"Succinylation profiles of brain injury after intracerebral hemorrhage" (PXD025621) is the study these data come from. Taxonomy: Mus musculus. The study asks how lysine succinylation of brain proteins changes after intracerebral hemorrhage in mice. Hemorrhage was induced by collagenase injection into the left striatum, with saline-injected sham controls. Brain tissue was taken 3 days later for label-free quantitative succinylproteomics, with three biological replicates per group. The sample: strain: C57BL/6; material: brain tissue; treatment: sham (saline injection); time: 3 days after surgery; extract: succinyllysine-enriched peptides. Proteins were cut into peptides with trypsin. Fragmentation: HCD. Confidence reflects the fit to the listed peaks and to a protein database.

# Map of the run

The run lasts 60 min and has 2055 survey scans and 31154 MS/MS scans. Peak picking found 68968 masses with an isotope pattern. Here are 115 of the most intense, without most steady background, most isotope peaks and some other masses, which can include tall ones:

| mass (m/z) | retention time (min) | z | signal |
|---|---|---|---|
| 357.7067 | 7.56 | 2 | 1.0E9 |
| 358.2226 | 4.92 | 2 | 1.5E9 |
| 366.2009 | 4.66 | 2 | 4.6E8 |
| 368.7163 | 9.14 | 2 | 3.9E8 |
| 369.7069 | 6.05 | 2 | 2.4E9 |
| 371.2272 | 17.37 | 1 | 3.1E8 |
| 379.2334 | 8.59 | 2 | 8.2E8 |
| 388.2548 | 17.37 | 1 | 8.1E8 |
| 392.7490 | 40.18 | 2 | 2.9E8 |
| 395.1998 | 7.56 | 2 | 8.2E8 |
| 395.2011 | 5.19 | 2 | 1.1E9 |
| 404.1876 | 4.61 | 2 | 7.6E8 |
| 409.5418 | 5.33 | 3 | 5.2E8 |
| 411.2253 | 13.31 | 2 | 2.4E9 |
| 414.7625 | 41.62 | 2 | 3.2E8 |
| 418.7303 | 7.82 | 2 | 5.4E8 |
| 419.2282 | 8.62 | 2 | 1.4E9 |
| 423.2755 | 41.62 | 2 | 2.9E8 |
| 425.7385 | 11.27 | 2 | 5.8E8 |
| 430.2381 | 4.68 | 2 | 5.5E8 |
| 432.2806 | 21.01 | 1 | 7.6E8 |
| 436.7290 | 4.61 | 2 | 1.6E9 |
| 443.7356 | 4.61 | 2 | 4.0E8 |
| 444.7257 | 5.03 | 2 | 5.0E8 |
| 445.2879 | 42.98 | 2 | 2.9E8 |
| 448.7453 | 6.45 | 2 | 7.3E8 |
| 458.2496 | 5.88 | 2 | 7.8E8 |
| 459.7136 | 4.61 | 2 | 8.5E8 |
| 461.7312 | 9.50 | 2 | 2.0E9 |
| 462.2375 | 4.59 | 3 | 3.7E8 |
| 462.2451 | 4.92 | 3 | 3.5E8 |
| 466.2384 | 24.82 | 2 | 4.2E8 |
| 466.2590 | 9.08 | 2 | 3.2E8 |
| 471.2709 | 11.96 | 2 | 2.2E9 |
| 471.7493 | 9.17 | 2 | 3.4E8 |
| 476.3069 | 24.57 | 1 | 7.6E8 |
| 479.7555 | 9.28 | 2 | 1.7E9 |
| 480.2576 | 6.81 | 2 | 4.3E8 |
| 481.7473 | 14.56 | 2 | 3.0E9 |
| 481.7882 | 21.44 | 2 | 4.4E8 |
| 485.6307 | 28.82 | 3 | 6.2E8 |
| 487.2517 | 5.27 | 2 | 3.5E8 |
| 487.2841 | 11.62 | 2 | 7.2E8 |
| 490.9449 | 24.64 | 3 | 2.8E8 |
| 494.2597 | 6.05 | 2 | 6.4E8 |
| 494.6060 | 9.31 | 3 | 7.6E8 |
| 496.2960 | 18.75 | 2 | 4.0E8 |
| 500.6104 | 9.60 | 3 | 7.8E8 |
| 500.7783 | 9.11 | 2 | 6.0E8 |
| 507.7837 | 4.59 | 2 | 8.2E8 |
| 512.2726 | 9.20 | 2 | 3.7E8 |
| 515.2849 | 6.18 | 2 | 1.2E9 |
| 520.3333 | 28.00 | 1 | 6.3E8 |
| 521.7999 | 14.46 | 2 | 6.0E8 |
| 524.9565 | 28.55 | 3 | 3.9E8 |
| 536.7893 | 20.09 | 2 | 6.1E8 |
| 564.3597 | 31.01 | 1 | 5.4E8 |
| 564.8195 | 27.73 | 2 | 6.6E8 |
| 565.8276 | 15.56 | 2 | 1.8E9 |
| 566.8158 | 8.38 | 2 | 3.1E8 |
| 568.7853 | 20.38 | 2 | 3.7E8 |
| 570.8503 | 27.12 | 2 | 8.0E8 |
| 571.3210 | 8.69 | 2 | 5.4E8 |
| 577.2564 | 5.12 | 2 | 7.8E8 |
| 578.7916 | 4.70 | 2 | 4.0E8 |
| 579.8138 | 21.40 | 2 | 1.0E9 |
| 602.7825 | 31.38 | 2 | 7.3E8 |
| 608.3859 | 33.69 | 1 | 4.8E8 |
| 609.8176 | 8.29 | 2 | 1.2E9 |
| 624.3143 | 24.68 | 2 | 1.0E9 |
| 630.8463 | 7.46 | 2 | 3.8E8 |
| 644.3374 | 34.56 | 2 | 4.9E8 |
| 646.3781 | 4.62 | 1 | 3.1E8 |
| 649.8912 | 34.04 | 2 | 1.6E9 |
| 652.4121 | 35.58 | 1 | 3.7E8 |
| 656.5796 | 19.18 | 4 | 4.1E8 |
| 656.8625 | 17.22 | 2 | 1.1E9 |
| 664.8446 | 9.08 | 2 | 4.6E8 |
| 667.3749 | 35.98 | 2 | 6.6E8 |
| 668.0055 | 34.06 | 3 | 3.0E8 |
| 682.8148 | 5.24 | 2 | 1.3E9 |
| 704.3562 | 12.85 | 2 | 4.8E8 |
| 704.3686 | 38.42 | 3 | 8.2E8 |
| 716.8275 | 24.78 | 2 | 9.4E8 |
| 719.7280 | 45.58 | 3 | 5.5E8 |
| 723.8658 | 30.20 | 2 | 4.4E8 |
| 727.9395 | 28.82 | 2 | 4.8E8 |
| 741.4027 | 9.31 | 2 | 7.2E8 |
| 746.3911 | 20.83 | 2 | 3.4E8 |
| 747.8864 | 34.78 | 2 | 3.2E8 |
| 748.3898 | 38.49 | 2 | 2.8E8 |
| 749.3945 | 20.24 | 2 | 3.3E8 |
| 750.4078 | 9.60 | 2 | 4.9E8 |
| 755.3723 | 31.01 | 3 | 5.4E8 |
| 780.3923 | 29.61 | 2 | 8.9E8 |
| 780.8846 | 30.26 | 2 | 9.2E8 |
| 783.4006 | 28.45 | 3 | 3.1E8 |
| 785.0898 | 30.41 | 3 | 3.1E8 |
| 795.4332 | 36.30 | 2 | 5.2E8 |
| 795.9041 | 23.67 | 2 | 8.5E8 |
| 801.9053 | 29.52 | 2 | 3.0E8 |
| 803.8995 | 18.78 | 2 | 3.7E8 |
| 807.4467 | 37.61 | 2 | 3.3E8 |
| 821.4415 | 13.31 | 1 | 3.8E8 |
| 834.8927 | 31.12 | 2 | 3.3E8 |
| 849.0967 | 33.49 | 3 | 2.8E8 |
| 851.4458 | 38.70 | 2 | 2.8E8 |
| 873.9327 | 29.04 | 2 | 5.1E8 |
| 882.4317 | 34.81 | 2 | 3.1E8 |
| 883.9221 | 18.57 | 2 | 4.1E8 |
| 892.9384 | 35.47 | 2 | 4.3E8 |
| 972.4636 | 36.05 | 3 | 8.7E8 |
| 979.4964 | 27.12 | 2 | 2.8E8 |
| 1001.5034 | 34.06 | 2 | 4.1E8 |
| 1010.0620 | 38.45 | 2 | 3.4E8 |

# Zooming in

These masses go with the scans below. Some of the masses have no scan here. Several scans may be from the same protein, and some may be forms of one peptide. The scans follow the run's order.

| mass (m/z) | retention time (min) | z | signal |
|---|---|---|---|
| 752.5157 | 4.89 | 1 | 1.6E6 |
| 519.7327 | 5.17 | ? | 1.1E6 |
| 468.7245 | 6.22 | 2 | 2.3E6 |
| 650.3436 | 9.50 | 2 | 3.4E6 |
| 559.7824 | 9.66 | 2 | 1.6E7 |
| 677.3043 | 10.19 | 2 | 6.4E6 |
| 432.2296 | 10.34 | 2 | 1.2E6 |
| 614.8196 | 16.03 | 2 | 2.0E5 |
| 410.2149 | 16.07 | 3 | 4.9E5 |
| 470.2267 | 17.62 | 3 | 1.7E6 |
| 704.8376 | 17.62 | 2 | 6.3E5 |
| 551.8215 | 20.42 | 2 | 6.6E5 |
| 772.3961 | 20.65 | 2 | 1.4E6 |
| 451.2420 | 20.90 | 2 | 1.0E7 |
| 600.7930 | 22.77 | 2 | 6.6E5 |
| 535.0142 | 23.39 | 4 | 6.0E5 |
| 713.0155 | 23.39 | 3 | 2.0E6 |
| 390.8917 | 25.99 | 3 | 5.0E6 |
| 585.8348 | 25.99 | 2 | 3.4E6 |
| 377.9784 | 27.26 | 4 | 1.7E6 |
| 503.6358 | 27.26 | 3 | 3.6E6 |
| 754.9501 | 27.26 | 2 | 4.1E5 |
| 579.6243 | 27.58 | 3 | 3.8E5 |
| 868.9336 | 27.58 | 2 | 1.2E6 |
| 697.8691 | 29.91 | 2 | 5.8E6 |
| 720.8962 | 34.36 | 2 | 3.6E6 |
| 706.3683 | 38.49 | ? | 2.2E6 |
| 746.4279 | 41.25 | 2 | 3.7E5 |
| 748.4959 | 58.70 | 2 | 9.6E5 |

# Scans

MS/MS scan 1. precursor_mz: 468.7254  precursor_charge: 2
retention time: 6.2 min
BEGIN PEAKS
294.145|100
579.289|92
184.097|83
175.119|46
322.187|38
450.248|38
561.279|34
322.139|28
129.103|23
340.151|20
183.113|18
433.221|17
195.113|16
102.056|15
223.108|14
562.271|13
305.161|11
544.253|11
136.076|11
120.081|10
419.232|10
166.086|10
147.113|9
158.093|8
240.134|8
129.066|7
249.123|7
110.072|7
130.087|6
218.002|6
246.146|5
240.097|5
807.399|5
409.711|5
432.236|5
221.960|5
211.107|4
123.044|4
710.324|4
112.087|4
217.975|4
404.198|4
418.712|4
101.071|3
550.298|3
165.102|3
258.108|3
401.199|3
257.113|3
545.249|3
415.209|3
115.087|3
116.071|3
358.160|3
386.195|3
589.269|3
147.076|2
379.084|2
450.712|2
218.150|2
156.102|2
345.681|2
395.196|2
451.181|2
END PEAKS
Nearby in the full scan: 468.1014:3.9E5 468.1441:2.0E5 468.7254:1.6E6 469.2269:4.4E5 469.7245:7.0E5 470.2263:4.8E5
Peak assignments: no assignments
Match: no reliable match

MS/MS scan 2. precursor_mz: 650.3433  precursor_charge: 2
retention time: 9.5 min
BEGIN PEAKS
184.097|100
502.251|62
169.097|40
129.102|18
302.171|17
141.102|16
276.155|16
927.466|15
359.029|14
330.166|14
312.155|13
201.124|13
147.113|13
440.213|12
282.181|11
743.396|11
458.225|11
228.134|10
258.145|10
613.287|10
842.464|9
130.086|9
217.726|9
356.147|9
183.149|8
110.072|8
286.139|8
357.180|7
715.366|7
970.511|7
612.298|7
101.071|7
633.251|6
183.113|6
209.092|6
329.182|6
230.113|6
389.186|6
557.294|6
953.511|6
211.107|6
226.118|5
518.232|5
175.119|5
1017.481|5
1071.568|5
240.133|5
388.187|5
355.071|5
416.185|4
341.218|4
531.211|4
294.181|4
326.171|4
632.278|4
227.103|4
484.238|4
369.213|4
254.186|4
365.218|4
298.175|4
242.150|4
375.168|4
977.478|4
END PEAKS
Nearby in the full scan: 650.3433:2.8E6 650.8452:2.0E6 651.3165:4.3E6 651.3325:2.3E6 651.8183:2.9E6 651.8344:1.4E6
Peak assignments:
147.113,y1 +K
276.155,y2 +E
502.251,y4 +PE
743.396,y6 +LQ
842.464,y7 +V
970.511,y8 +Q
1071.568,y9 +T
330.166,b2 +K[+100.0160]T
458.225,b3 +Q
557.294,b4 +V
129.102,y1-H2O
130.086,y1-NH3
258.145,y2-H2O
484.238,y4-H2O
612.298,y5-H2O
613.287,y5-NH3
312.155,b2-H2O
440.213,b3-H2O
201.124,a1
302.171,a2
329.182,internal TQV
341.218,internal QVL
356.147,internal PEE
101.071,immonium Q
Match: K[+100.0160]TQVLQPEEK (99%)
From: Mitochondrial inner membrane m-AAA protease component AFG3L2 (Afg3l2, Q8JZQ2)

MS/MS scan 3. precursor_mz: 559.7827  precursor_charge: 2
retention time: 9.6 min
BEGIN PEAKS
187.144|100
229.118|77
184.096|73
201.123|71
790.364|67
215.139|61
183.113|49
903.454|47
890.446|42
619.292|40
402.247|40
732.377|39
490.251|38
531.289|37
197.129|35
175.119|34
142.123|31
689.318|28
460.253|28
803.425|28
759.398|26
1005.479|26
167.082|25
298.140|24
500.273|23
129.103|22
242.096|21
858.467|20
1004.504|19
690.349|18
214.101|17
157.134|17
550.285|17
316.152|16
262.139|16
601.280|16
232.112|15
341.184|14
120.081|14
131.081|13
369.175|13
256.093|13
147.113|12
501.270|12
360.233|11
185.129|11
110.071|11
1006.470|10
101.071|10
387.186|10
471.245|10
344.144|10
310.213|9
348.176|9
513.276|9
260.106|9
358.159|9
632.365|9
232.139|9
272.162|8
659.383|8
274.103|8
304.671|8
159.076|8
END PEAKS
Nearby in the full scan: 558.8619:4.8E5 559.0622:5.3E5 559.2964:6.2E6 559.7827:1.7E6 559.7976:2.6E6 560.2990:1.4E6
Peak assignments:
147.113,y1 +K
262.139,y2 +D
490.251,y3 +K[+100.0160]
619.292,y4 +E
732.377,y5 +L
890.446,y7 +SA
1005.479,y8 +D
229.118,b2 +LD
316.152,b3 +S
387.186,b4 +A
500.273,b5 +L
129.103,y1-H2O
601.280,y4-H2O
298.140,b3-H2O
369.175,b4-H2O
201.123,a2
256.093,internal DSA-H2O
272.162,internal SAL
274.103,internal DSA
471.245,internal LEK[+100.0160]
Match: LDSALEK[+100.0160]DK (99%)
From: Mitochondrial inner membrane m-AAA protease component AFG3L2 (Afg3l2, Q8JZQ2)

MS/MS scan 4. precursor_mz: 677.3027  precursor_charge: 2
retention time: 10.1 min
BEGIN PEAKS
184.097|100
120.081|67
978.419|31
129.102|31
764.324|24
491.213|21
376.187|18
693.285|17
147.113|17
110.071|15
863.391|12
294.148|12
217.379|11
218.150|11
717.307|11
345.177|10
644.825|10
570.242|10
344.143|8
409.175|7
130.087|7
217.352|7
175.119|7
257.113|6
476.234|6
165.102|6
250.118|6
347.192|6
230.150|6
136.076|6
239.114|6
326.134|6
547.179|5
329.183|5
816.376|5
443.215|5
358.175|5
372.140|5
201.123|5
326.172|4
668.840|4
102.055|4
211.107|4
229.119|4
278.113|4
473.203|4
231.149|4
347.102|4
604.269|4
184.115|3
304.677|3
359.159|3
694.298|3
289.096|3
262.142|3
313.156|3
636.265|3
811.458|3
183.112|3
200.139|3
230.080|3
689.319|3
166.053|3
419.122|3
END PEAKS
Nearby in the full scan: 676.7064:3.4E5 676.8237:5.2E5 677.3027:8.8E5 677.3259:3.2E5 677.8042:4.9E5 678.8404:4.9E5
Peak assignments:
147.113,y1 +K
218.150,y2 +A
347.192,y3 +E
476.234,y4 +E
636.265,y5 +C[+57.0215]
693.285,y6 +G
764.324,y7 +A
863.391,y8 +V
978.419,y9 +D
376.187,b2 +FK[+100.0160]
491.213,b3 +D
129.102,y1-H2O
130.087,y1-NH3
200.139,y2-H2O
201.123,y2-NH3
329.183,y3-H2O
358.175,b2-H2O
359.159,b2-NH3
473.203,b3-H2O
289.096,internal AGC[+57.0215]
344.143,internal K[+100.0160]D
347.102,internal GC[+57.0215]E
419.122,internal C[+57.0215]EE
443.215,internal K[+100.0160]DV
102.055,immonium E
120.081,immonium F
Match: FK[+100.0160]DVAGC[+57.0215]EEAK (99%)
From: Mitochondrial inner membrane m-AAA protease component AFG3L2 (Afg3l2, Q8JZQ2)

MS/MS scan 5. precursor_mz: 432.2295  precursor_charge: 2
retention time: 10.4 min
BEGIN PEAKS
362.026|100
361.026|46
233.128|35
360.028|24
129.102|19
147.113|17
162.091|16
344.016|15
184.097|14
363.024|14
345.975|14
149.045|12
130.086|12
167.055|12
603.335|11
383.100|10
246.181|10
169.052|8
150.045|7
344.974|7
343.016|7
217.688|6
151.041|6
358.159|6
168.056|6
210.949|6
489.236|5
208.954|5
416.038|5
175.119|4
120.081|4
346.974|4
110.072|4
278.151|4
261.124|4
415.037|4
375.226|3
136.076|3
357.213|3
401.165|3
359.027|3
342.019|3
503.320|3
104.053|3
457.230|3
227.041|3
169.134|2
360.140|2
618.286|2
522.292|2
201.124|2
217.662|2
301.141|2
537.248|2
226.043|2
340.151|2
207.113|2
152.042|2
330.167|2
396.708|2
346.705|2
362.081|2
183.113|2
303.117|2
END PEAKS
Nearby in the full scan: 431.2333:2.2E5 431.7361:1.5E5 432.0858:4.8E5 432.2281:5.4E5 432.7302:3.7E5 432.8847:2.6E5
Peak assignments:
147.113,y1 +K
246.181,y2 +V
375.226,y3 +E
603.335,y5 +LD
261.124,b2 +M[+15.9949]I
489.236,b4 +LD
618.286,b5 +E
129.102,y1-H2O
130.086,y1-NH3
357.213,y3-H2O
233.128,a2
104.053,immonium M
Match: M[+15.9949]ILDEVK (95%)
From: Dystrophin (Dmd, P11531)

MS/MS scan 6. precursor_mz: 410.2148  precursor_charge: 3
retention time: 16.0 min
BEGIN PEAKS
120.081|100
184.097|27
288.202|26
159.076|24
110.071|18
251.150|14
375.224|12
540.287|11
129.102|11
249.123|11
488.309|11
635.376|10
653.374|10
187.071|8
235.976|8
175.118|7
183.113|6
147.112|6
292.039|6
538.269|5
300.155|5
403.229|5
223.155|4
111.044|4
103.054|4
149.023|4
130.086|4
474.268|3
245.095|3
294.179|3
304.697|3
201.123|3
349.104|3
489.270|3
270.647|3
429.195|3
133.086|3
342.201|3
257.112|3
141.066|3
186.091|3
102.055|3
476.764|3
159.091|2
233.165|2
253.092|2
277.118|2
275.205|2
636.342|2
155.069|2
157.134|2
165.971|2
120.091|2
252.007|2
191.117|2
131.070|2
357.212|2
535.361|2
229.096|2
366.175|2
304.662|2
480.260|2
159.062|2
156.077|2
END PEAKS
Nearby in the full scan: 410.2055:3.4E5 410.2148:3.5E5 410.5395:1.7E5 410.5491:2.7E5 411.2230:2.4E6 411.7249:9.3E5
Peak assignments:
175.118,y1 +R
288.202,y2 +L
403.229,y3 +D
540.287,y4 +H
270.647,y4²⁺
653.374,y5 +I
476.764,y7²⁺ +AK[+100.0160]
277.118,b2 +FE
636.342,y5-NH3
249.123,a2
223.155,internal IH-CO
251.150,internal IH
253.092,internal HD
300.155,internal AK[+100.0160]
342.201,internal K[+100.0160]I
366.175,internal IHD
429.195,internal EAK[+100.0160]
102.055,immonium E
110.071,immonium H
120.081,immonium F
Match: FEAK[+100.0160]IHDLR (99%)
From: Disks large homolog 4 (Dlg4, Q62108) (or a close relative)

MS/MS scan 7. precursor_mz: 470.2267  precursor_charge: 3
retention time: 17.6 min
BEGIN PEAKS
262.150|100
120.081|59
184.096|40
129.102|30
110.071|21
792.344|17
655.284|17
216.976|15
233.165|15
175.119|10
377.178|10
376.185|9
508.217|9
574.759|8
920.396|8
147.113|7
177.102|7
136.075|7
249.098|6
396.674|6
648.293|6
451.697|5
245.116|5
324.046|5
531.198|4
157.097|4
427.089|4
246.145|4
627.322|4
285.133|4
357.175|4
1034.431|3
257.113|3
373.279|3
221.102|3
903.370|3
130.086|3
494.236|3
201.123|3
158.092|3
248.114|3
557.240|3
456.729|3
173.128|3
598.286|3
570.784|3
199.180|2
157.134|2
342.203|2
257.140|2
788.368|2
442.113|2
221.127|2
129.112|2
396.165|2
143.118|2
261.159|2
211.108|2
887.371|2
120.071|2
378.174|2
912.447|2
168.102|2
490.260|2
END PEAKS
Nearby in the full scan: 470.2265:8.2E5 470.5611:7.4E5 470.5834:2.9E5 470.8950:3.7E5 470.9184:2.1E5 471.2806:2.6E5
Peak assignments:
175.119,y1 +R
262.150,y2 +S
377.178,y3 +D
508.217,y4 +M
655.284,y5 +F
792.344,y6 +H
396.674,y6²⁺
920.396,y7 +Q
574.759,y8²⁺ +K[+100.0160]
648.293,y9²⁺ +F
261.159,b2 +IF
158.092,y1-NH3
903.370,y7-NH3
451.697,y7-H2O²⁺
233.165,a2
257.140,internal HF-CO
285.133,internal HF
357.175,internal K[+100.0160]Q
376.185,internal FK[+100.0160]
494.236,internal K[+100.0160]QH
531.198,internal HFMD
110.071,immonium H
120.081,immonium F
129.112,immonium R
Match: IFK[+100.0160]QHFMDSR (99%)
From: Mitochondrial Rho GTPase 1 (Rhot1, Q8BG51)

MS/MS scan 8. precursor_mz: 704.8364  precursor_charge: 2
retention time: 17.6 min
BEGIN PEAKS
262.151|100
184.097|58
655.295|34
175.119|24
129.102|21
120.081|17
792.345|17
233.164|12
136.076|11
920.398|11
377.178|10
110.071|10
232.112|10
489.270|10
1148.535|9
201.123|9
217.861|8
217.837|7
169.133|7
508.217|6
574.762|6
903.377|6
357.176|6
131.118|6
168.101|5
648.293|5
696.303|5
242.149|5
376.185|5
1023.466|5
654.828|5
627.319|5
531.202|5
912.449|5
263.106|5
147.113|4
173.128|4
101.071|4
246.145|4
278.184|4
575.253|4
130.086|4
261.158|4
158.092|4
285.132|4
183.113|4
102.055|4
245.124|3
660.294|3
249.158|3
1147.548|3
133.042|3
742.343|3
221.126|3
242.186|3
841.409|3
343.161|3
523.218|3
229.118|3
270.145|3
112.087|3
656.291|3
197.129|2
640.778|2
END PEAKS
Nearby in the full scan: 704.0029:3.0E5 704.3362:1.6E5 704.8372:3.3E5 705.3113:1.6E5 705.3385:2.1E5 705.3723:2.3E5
Same neutral mass as scan 7, at another charge and at about the same time. Shared peaks include that scan's y2, y3, y4, y5, y6, y7, y8²⁺ and y9²⁺.
Peak assignments:
175.119,y1 +R
262.151,y2 +S
377.178,y3 +D
508.217,y4 +M
655.295,y5 +F
792.345,y6 +H
920.398,y7 +Q
574.762,y8²⁺ +K[+100.0160]
648.293,y9²⁺ +F
261.158,b2 +IF
489.270,b3 +K[+100.0160]
158.092,y1-NH3
245.124,y2-NH3
903.377,y7-NH3
233.164,a2
285.132,internal HF
357.176,internal K[+100.0160]Q
376.185,internal FK[+100.0160]
531.202,internal HFMD
101.071,immonium Q
110.071,immonium H
112.087,immonium R-NH3
120.081,immonium F
Match: IFK[+100.0160]QHFMDSR (99%)
From: Mitochondrial Rho GTPase 1 (Rhot1, Q8BG51)

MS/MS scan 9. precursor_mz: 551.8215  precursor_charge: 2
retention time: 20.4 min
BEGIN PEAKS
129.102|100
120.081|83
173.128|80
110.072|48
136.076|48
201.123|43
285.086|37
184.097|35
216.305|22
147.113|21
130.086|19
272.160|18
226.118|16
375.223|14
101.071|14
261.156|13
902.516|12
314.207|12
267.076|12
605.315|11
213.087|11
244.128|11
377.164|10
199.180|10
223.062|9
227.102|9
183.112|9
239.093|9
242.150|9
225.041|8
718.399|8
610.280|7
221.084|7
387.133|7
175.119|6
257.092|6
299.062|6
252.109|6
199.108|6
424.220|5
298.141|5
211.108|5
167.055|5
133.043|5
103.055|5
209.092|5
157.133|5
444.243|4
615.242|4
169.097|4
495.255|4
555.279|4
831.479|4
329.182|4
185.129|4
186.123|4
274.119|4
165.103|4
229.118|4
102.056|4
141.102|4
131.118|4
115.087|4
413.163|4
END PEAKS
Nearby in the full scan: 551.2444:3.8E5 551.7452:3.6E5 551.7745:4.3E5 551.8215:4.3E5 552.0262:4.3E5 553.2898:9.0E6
Peak assignments:
147.113,y1 +K
375.223,y2 +K[+100.0160]
605.315,y4 +TE
718.399,y5 +L
831.479,y6 +L
902.516,y7 +A
201.123,b2 +TV
272.160,b3 +A
129.102,y1-H2O
130.086,y1-NH3
183.112,b2-H2O
173.128,a2
102.056,immonium E
Match: TVALLTEK[+100.0160]K (99%)
From: Mitochondrial inner membrane m-AAA protease component AFG3L2 (Afg3l2, Q8JZQ2)

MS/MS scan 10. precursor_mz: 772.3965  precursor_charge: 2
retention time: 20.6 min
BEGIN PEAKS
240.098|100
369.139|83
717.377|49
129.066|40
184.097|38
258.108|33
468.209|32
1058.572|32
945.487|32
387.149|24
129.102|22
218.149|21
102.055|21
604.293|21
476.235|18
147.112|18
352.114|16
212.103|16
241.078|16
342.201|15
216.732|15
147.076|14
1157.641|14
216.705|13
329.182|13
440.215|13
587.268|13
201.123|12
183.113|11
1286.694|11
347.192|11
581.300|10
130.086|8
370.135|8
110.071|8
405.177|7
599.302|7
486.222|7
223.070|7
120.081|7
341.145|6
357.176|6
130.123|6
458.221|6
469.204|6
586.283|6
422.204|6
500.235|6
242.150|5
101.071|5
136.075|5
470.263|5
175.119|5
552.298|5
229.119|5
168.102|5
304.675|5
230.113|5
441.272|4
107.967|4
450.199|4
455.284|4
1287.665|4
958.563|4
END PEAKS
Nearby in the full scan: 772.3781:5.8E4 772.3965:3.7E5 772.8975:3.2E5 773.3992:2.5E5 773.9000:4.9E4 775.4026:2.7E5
Peak assignments:
147.112,y1 +K
218.149,y2 +A
347.192,y3 +E
476.235,y4 +E
604.293,y5 +Q
717.377,y6 +L
945.487,y7 +K[+100.0160]
1058.572,y8 +L
1157.641,y9 +V
1286.694,y10 +E
258.108,b2 +EQ
387.149,b3 +E
486.222,b4 +V
599.302,b5 +L
129.102,y1-H2O
130.086,y1-NH3
201.123,y2-NH3
329.182,y3-H2O
458.221,y4-H2O
586.283,y5-H2O
587.268,y5-NH3
240.098,b2-H2O
241.078,b2-NH3
369.139,b3-H2O
468.209,b4-H2O
102.055,a1
230.113,a2
229.119,internal EV
242.150,internal LQ
342.201,internal LK[+100.0160]
357.176,internal QEV
441.272,internal VLK[+100.0160]
455.284,internal LK[+100.0160]L
470.263,internal K[+100.0160]LQ
500.235,internal LQEE
101.071,immonium Q
Match: EQEVLK[+100.0160]LQEEAK (99%)
From: Small ribosomal subunit protein mS26 (Mrps26, Q80ZS3)

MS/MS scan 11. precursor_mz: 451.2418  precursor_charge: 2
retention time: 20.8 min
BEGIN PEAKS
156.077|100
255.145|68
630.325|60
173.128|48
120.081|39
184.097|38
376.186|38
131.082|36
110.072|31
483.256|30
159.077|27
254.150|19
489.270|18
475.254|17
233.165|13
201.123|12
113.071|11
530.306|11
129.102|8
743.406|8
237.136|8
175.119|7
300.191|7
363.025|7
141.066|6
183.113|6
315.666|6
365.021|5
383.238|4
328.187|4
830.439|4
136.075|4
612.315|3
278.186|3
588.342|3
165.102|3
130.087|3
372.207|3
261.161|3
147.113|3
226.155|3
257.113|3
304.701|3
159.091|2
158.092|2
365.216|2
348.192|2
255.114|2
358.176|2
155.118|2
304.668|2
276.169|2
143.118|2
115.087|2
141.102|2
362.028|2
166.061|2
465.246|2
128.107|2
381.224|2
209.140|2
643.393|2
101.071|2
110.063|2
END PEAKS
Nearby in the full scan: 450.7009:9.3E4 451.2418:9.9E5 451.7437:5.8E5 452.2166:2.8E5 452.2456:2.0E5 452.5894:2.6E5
Peak assignments:
156.077,y1 +H
255.145,y2 +V
483.256,y3 +K[+100.0160]
630.325,y4 +F
315.666,y4²⁺
743.406,y5 +I
372.207,y5²⁺
830.439,y6 +S
159.077,b2 +AS
237.136,y2-H2O
465.246,y3-H2O
612.315,y4-H2O
141.066,b2-H2O
254.150,b3-H2O
131.082,a2
173.128,internal SI-CO
183.113,internal SI-H2O
201.123,internal SI
233.165,internal IF-CO
261.161,internal IF
300.191,internal K[+100.0160]V-CO
328.187,internal K[+100.0160]V
348.192,internal SIF
376.186,internal FK[+100.0160]
475.254,internal FK[+100.0160]V
489.270,internal IFK[+100.0160]
588.342,internal IFK[+100.0160]V
110.072,immonium H
120.081,immonium F
Match: ASIFK[+100.0160]VH (90%)
From: Mitochondrial inner membrane m-AAA protease component AFG3L2 (Afg3l2, Q8JZQ2) (or a close relative)

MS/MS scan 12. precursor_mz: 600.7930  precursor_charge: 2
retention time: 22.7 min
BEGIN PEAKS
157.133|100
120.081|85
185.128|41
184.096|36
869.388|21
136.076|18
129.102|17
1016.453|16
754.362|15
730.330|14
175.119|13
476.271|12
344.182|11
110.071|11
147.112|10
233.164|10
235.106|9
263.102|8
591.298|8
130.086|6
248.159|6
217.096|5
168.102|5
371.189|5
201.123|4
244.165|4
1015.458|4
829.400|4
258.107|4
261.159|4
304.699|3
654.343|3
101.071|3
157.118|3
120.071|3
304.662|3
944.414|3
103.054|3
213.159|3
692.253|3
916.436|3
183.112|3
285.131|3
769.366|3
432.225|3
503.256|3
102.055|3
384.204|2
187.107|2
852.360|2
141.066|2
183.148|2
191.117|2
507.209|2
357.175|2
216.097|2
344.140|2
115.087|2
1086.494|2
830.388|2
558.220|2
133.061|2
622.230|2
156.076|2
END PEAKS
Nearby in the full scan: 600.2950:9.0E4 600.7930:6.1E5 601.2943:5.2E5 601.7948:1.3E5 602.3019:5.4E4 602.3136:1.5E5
Peak assignments:
147.112,y1 +K
248.159,y2 +T
476.271,y3 +K[+100.0160]
591.298,y4 +D
754.362,y5 +Y
869.388,y6 +D
1016.453,y7 +F
185.128,b2 +AL
129.102,y1-H2O
130.086,y1-NH3
852.360,y6-NH3
157.133,a2
233.164,internal LF-CO
235.106,internal FD-CO
261.159,internal LF
263.102,internal FD
507.209,internal YDK[+100.0160]
622.230,internal DYDK[+100.0160]
120.081,immonium F
136.076,immonium Y
Match: ALFDYDK[+100.0160]TK (99%)
From: Disks large homolog 4 (Dlg4, Q62108) (or a close relative)

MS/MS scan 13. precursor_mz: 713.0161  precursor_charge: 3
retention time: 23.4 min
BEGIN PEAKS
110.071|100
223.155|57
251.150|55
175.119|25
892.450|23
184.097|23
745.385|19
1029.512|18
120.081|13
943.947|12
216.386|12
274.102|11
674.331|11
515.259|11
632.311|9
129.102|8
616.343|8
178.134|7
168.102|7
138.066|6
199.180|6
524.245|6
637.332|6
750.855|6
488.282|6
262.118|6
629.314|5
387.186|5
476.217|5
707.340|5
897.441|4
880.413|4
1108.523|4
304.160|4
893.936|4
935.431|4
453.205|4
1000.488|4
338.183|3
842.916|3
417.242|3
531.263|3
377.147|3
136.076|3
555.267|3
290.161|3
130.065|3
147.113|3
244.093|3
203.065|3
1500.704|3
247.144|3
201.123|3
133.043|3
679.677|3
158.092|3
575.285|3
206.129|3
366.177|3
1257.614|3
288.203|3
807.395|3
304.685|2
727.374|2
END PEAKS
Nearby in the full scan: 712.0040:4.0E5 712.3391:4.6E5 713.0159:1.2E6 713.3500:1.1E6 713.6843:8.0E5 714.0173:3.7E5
Peak assignments:
175.119,y1 +R
304.160,y2 +E
417.242,y3 +I
488.282,y4 +A
616.343,y5 +Q
745.385,y6 +E
892.450,y7 +F
1029.512,y8 +H
515.259,y8²⁺
1257.614,y9 +K[+100.0160]
629.314,y9²⁺
1500.704,y11 +NE
750.855,y11²⁺
807.395,y12²⁺ +I
842.916,y13²⁺ +A
943.947,y15²⁺ +SD
1000.488,y16²⁺ +L
251.150,b2 +HL
338.183,b3 +S
453.205,b4 +D
524.245,b5 +A
637.332,b6 +I
880.413,b8 +NE
1108.523,b9 +K[+100.0160]
158.092,y1-NH3
727.374,y6-H2O
935.431,y15-NH3²⁺
223.155,a2
707.340,prec-NH3³⁺
201.123,internal LS
203.065,internal SD
244.093,internal NE
274.102,internal SDA
366.177,internal K[+100.0160]H
387.186,internal LSDA
110.071,immonium H
120.081,immonium F
Match: HLSDAINEK[+100.0160]HFEQAIER (99%)
From: Mitochondrial inner membrane m-AAA protease component AFG3L2 (Afg3l2, Q8JZQ2)

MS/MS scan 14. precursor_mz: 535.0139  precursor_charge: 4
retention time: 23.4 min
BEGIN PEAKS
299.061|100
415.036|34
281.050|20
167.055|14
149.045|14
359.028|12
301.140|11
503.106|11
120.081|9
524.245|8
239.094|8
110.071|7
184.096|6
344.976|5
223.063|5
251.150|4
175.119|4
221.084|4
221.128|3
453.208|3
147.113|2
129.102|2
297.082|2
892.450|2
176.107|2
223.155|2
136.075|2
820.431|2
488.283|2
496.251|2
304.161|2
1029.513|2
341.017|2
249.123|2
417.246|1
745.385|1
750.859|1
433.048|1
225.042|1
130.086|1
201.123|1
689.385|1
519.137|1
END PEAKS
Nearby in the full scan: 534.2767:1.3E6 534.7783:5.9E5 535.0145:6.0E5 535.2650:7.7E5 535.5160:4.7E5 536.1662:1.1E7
Same neutral mass as scan 13, at another charge and at about the same time. The peaks in common include that scan's y1, y2, y3, y4, y6, y7, y8 and y11²⁺.
Peak assignments:
175.119,y1 +R
304.161,y2 +E
417.246,y3 +I
488.283,y4 +A
745.385,y6 +EQ
892.450,y7 +F
1029.513,y8 +H
750.859,y11²⁺ +NEK[+100.0160]
251.150,b2 +HL
453.208,b4 +SD
524.245,b5 +A
223.155,a2
496.251,a5
110.071,immonium H
120.081,immonium F
Match: HLSDAINEK[+100.0160]HFEQAIER (99%)
From: Mitochondrial inner membrane m-AAA protease component AFG3L2 (Afg3l2, Q8JZQ2)

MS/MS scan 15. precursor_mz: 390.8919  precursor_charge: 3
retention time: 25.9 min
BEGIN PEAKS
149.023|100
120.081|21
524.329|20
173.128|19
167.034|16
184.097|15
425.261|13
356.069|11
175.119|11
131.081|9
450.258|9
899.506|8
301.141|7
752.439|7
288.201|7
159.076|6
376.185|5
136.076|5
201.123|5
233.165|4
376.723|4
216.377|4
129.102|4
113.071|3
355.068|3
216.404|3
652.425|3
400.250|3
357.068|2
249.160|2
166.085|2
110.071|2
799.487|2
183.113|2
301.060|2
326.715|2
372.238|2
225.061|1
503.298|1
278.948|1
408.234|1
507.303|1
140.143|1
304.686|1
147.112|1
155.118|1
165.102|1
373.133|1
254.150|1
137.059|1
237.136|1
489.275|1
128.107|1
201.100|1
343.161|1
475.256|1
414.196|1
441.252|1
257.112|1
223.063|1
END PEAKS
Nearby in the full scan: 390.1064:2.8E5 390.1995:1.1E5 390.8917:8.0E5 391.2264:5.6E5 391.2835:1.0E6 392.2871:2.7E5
Compared with scan 11, the neutral mass is about 269.18 Da heavier. The peaks in common include scan 11's b2. Shifted by that mass, divided by the ion's charge: scan 11's y1 to 425.261 (y3 here), y2 to 524.329 (y4 here), y3 to 752.439 (y5 here), y4 to 899.506 (y6 here), y4²⁺ to 450.258 (y6²⁺ here).
Peak assignments:
175.119,y1 +R
288.201,y2 +L
425.261,y3 +H
524.329,y4 +V
752.439,y5 +K[+100.0160]
376.723,y5²⁺
899.506,y6 +F
450.258,y6²⁺
159.076,b2 +AS
408.234,y3-NH3
507.303,y4-NH3
254.150,b3-H2O
131.081,a2
475.256,internal FK[+100.0160]V
110.071,immonium H
120.081,immonium F
Match: ASIFK[+100.0160]VHLR (90%)
From: Mitochondrial inner membrane m-AAA protease component AFG3L2 (Afg3l2, Q8JZQ2)

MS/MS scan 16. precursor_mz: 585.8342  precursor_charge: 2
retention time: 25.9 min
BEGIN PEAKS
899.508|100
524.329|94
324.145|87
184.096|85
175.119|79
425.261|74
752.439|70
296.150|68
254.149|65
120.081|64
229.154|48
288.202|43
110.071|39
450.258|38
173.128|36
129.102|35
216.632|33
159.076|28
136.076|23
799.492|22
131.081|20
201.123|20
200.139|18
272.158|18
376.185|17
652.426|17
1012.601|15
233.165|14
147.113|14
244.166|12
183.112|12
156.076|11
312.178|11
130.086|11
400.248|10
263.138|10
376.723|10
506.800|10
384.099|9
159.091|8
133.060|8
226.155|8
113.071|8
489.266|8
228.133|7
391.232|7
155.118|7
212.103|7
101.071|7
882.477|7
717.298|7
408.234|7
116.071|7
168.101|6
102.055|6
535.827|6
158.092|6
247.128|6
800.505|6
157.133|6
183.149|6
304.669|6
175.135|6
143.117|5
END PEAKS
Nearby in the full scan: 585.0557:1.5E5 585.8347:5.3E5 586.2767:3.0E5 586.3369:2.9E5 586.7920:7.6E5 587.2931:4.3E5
Same neutral mass as scan 15, in a different charge state and at about the same time. Recurring here: that scan's y1, y2, y3, y4, y5, y5²⁺, y6 and y6²⁺.
Peak assignments:
175.119,y1 +R
288.202,y2 +L
425.261,y3 +H
524.329,y4 +V
752.439,y5 +K[+100.0160]
376.723,y5²⁺
899.508,y6 +F
450.258,y6²⁺
1012.601,y7 +I
506.800,y7²⁺
159.076,b2 +AS
272.158,b3 +I
158.092,y1-NH3
408.234,y3-NH3
882.477,y6-NH3
254.149,b3-H2O
131.081,a2
244.166,a3
173.128,internal SI-CO
183.112,internal SI-H2O
201.123,internal SI
376.185,internal FK[+100.0160]
489.266,internal IFK[+100.0160]
110.071,immonium H
120.081,immonium F
Match: ASIFK[+100.0160]VHLR (90%)
From: Mitochondrial inner membrane m-AAA protease component AFG3L2 (Afg3l2, Q8JZQ2)

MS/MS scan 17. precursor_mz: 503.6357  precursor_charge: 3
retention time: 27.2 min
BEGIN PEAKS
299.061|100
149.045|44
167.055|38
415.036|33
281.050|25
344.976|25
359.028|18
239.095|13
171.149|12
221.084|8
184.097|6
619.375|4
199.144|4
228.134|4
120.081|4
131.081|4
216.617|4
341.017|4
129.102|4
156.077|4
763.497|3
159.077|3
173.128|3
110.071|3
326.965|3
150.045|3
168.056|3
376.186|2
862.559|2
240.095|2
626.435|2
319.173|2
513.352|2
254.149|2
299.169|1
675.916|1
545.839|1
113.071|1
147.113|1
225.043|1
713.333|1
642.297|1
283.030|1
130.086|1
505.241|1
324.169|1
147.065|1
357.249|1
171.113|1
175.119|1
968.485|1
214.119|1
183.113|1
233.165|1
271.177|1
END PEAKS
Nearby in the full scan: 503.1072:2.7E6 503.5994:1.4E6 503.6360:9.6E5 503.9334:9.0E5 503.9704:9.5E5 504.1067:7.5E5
Against scan 15, this peptide measures about 338.23 Da heavier. Shared peaks include that scan's b2. Moved by the same mass, divided by the ion's charge: scan 15's y1 to 513.352 (y4 here), y2 to 626.435 (y5 here), y3 to 763.497 (y6 here), y4 to 862.559 (y7 here), y5²⁺ to 545.839 (y8²⁺ here).
Peak assignments:
147.113,y1 +K
357.249,y3 +PL
513.352,y4 +R
626.435,y5 +L
763.497,y6 +H
862.559,y7 +V
545.839,y8²⁺ +K[+100.0160]
619.375,y9²⁺ +F
675.916,y10²⁺ +I
159.077,b2 +AS
129.102,y1-H2O
130.086,y1-NH3
254.149,b3-H2O
131.081,a2
110.071,immonium H
120.081,immonium F
Match: ASIFK[+100.0160]VHLRPLK (90%)
From: Mitochondrial inner membrane m-AAA protease component AFG3L2 (Afg3l2, Q8JZQ2)

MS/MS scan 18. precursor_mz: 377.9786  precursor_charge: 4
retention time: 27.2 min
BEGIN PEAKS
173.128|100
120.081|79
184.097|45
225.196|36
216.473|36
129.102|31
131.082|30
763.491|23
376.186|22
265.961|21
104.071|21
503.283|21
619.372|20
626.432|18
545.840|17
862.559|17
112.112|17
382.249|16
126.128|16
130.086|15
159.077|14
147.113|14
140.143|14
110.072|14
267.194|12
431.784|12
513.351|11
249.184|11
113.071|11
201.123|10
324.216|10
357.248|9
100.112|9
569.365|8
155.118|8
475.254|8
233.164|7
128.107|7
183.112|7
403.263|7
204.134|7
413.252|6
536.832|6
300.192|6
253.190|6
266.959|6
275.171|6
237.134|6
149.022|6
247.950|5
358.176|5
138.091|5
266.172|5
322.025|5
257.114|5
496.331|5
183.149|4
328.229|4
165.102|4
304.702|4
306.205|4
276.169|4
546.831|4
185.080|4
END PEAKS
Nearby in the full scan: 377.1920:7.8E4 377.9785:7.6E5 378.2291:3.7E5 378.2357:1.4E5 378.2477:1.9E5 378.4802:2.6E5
Same neutral mass as scan 17, in a different charge state and at about the same time. Recurring here: scan 17's y1, y3, y4, y5, y6, y7, y8²⁺ and y9²⁺.
Peak assignments:
147.113,y1 +K
357.248,y3 +PL
513.351,y4 +R
626.432,y5 +L
763.491,y6 +H
382.249,y6²⁺
862.559,y7 +V
431.784,y7²⁺
545.840,y8²⁺ +K[+100.0160]
619.372,y9²⁺ +F
413.252,y9³⁺
159.077,b2 +AS
129.102,y1-H2O
130.086,y1-NH3
131.082,a2
475.254,internal FK[+100.0160]V
110.072,immonium H
120.081,immonium F
Match: ASIFK[+100.0160]VHLRPLK (99%)
From: Mitochondrial inner membrane m-AAA protease component AFG3L2 (Afg3l2, Q8JZQ2)

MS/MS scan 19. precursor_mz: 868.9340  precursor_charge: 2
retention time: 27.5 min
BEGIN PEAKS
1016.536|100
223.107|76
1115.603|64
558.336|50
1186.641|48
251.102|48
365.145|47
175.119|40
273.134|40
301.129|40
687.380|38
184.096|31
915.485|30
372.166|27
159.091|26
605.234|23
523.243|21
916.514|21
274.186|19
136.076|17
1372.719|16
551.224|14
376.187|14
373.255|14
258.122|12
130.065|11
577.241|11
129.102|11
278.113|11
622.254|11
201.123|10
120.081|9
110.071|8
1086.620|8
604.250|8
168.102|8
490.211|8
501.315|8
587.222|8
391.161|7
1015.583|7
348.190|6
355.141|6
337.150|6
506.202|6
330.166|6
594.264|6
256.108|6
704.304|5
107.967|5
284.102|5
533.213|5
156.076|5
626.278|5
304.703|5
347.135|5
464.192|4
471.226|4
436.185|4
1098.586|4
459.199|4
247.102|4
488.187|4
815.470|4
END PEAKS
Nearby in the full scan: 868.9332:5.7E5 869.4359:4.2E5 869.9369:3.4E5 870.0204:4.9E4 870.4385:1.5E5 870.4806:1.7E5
Peak assignments:
175.119,y1 +R
274.186,y2 +V
373.255,y3 +V
501.315,y4 +Q
558.336,y5 +G
687.380,y6 +E
915.485,y7 +K[+100.0160]
1016.536,y8 +T
1115.603,y9 +V
1186.641,y10 +A
1372.719,y11 +W
251.102,b2 +SY
365.145,b3 +N
551.224,b4 +W
1098.586,y9-NH3
347.135,b3-H2O
533.213,b4-H2O
604.250,b5-H2O
605.234,b5-NH3
704.304,b6-NH3
223.107,a2
337.150,a3
201.123,internal VT
258.122,internal WA
273.134,internal NW-CO
278.113,internal YN
301.129,internal NW
330.166,internal TK[+100.0160]
372.166,internal NWA
464.192,internal YNW
136.076,immonium Y
159.091,immonium W
Match: SYNWAVTK[+100.0160]EGQVVR (99%)
From: Small ribosomal subunit protein mS26 (Mrps26, Q80ZS3)

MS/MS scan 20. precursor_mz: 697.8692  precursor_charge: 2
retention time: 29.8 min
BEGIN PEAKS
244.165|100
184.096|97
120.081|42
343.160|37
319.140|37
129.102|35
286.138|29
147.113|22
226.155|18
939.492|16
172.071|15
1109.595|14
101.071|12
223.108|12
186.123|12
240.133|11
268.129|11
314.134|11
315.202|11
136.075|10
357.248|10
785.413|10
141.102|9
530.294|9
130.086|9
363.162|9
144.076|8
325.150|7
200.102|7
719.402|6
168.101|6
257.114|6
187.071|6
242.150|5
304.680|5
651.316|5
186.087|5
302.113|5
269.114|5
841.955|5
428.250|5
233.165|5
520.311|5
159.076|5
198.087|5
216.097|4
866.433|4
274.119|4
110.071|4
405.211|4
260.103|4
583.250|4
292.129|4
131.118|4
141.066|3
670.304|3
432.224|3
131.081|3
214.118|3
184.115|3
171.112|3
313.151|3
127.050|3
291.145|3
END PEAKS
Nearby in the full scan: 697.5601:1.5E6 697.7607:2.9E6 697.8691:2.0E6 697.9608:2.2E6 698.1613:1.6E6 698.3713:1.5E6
Peak assignments:
147.113,y1 +K
244.165,y2 +P
357.248,y3 +L
520.311,y4 +Y
719.402,y6 +AQ
939.492,y8 +GY
1109.595,y10 +GL
286.138,b2 +GK[+100.0160]
343.160,b3 +G
129.102,y1-H2O
130.086,y1-NH3
226.155,y2-H2O
268.129,b2-H2O
269.114,b2-NH3
325.150,b3-H2O
292.129,internal GYA
363.162,internal YAQ
405.211,internal QYL
101.071,immonium Q
136.075,immonium Y
Match: GK[+100.0160]GLGYAQYLPK (99%)
From: Mitochondrial inner membrane m-AAA protease component AFG3L2 (Afg3l2, Q8JZQ2)

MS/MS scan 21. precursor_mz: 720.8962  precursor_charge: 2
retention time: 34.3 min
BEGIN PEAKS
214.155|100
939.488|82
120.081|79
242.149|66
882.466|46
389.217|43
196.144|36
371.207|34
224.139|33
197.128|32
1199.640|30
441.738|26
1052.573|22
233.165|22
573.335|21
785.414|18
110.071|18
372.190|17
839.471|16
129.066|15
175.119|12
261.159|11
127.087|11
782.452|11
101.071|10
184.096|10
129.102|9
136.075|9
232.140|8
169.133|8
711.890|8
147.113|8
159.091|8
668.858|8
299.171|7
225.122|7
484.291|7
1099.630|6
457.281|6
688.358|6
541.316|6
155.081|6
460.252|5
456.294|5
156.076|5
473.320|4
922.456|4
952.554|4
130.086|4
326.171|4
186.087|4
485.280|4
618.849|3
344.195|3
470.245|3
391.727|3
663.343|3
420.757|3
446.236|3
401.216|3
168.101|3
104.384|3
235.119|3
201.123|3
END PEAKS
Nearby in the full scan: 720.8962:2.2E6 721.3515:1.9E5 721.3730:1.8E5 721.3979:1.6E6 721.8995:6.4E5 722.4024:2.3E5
Peak assignments:
175.119,y1 +R
232.140,y2 +G
460.252,y3 +K[+100.0160]
573.335,y4 +I
688.358,y5 +D
785.414,y6 +P
882.466,y7 +P
441.738,y7²⁺
939.488,y8 +G
470.245,y8²⁺
1052.573,y9 +I
1199.640,y10 +F
242.149,b2 +QI
389.217,b3 +F
922.456,y8-NH3
224.139,b2-H2O
225.122,b2-NH3
371.207,b3-H2O
372.190,b3-NH3
484.291,b4-H2O
541.316,b5-H2O
101.071,a1
214.155,a2
711.890,prec-H2O²⁺
127.087,internal GP-CO
155.081,internal GP
233.165,internal IF-CO
261.159,internal IF
326.171,internal PDI
120.081,immonium F
Match: QIFIGPPDIK[+100.0160]GR (99%)
From: Mitochondrial inner membrane m-AAA protease component AFG3L2 (Afg3l2, Q8JZQ2)

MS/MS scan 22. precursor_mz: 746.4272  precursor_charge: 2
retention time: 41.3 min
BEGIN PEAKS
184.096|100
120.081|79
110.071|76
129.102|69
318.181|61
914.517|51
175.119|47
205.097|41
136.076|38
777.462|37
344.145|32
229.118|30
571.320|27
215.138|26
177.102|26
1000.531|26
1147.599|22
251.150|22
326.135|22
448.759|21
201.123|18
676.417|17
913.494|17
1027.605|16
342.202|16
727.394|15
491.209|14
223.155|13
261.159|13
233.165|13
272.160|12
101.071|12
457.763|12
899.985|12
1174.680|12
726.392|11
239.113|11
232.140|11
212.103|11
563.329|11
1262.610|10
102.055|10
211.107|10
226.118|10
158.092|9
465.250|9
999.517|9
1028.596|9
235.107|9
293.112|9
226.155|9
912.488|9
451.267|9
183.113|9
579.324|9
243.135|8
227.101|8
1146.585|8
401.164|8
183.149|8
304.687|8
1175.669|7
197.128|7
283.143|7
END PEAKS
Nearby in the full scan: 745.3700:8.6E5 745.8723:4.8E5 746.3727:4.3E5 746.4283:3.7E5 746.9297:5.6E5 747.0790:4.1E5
Peak assignments:
175.119,y1 +R
563.329,y4 +FIQ
676.417,y5 +L
777.462,y6 +T
914.517,y7 +H
457.763,y7²⁺
1027.605,y8 +L
1174.680,y9 +F
205.097,b2 +GF
318.181,b3 +L
465.250,b4 +F
158.092,y1-NH3
448.759,y7-H2O²⁺
579.324,y9-NH3²⁺
177.102,a2
197.128,internal TL-H2O
215.138,internal TL
223.155,internal LH-CO
233.165,internal FL-CO
239.113,internal HT
251.150,internal LH
261.159,internal FL
101.071,immonium Q
110.071,immonium H
120.081,immonium F
Match: GFLFLHTLFIQR (99%)
From: Mitochondrial Rho GTPase 1 (Rhot1, Q8BG51)

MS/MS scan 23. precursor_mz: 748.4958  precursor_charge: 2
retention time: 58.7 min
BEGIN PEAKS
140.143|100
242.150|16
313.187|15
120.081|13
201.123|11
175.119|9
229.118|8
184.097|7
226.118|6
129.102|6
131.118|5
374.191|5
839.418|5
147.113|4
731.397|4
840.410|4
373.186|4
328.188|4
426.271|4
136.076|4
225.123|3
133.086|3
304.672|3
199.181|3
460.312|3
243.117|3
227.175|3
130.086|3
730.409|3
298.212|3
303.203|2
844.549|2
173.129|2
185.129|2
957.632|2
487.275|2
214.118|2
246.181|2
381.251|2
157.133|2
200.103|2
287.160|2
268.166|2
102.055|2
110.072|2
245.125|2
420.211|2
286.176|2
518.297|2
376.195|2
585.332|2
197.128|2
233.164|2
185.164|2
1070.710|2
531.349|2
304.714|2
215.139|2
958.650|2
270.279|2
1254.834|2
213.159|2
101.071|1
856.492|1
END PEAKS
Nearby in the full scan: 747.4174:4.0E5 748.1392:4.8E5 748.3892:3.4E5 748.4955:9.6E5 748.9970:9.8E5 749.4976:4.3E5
Peak assignments:
147.113,y1 +K
246.181,y2 +V
460.312,y4 +TL
531.349,y5 +A
844.549,y8 +TVL
957.632,y9 +L
1070.710,y10 +L
1254.834,y12 +AL
242.150,b2 +IQ
313.187,b3 +A
426.271,b4 +L
129.102,y1-H2O
130.086,y1-NH3
225.123,b2-NH3
101.071,immonium Q
Match: IQALLLTVLATLVK (99%)
From: Neurofibromin (Nf1, Q04690)

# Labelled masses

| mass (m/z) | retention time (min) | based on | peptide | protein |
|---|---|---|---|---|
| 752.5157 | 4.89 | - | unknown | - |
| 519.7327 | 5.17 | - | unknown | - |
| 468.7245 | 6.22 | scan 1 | unknown | - |
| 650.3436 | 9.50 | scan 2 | K[+100.0160]TQVLQPEEK | Afg3l2 |
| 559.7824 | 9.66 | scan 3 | LDSALEK[+100.0160]DK | Afg3l2 |
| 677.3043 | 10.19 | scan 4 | FK[+100.0160]DVAGC[+57.0215]EEAK | Afg3l2 |
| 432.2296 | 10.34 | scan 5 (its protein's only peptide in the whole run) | M[+15.9949]ILDEVK | Dmd (rests on one peptide) |
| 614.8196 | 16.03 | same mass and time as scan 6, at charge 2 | FEAK[+100.0160]IHDLR | Dlg4 (or a close relative) |
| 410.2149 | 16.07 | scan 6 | FEAK[+100.0160]IHDLR | Dlg4 (or a close relative) |
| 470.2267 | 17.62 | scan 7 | IFK[+100.0160]QHFMDSR | Rhot1 |
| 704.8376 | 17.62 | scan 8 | IFK[+100.0160]QHFMDSR | Rhot1 |
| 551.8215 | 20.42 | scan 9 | TVALLTEK[+100.0160]K | Afg3l2 |
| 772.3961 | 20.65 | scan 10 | EQEVLK[+100.0160]LQEEAK | Mrps26 |
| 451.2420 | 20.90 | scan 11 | ASIFK[+100.0160]VH | Afg3l2 (or a close relative) |
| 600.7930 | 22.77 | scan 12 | ALFDYDK[+100.0160]TK | Dlg4 (or a close relative) |
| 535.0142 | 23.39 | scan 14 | HLSDAINEK[+100.0160]HFEQAIER | Afg3l2 |
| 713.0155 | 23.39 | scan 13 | HLSDAINEK[+100.0160]HFEQAIER | Afg3l2 |
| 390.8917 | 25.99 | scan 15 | ASIFK[+100.0160]VHLR | Afg3l2 |
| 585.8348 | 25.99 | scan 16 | ASIFK[+100.0160]VHLR | Afg3l2 |
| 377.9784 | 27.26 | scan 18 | ASIFK[+100.0160]VHLRPLK | Afg3l2 |
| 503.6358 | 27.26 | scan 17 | ASIFK[+100.0160]VHLRPLK | Afg3l2 |
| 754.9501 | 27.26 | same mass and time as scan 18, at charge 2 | ASIFK[+100.0160]VHLRPLK | Afg3l2 |
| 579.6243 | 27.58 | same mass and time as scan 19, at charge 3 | SYNWAVTK[+100.0160]EGQVVR | Mrps26 |
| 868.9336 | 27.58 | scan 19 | SYNWAVTK[+100.0160]EGQVVR | Mrps26 |
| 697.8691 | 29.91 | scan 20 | GK[+100.0160]GLGYAQYLPK | Afg3l2 |
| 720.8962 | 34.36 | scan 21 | QIFIGPPDIK[+100.0160]GR | Afg3l2 |
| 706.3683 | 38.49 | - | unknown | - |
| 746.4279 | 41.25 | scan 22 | GFLFLHTLFIQR | Rhot1 |
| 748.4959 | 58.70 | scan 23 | IQALLLTVLATLVK | Nf1 |

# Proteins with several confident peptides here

- Scans 2, 3, 4, 9, 11, 13, 14, 15, 16, 17, 18, 20 and 21: 10 peptides of Mitochondrial inner membrane m-AAA protease component AFG3L2 (Afg3l2, Q8JZQ2). These scans cover residues 306-316, 471-503, 534-550, 558-567, 599-610 and 711-719 of its 802 residues. 1 of the peptides could also come from a close relative.
- Scans 6 and 12: 2 peptides of Disks large homolog 4 (Dlg4, Q62108). These scans cover residues 400-408 and 435-443 of its 724 residues. Each could also come from a close relative.
- Scans 7, 8 and 22: 2 peptides of Mitochondrial Rho GTPase 1 (Rhot1, Q8BG51). These scans cover residues 263-274 and 523-532 of its 631 residues.
- Scans 10 and 19: 2 peptides of Small ribosomal subunit protein mS26 (Mrps26, Q80ZS3). These scans cover residues 154-165 and 186-199 of its 200 residues.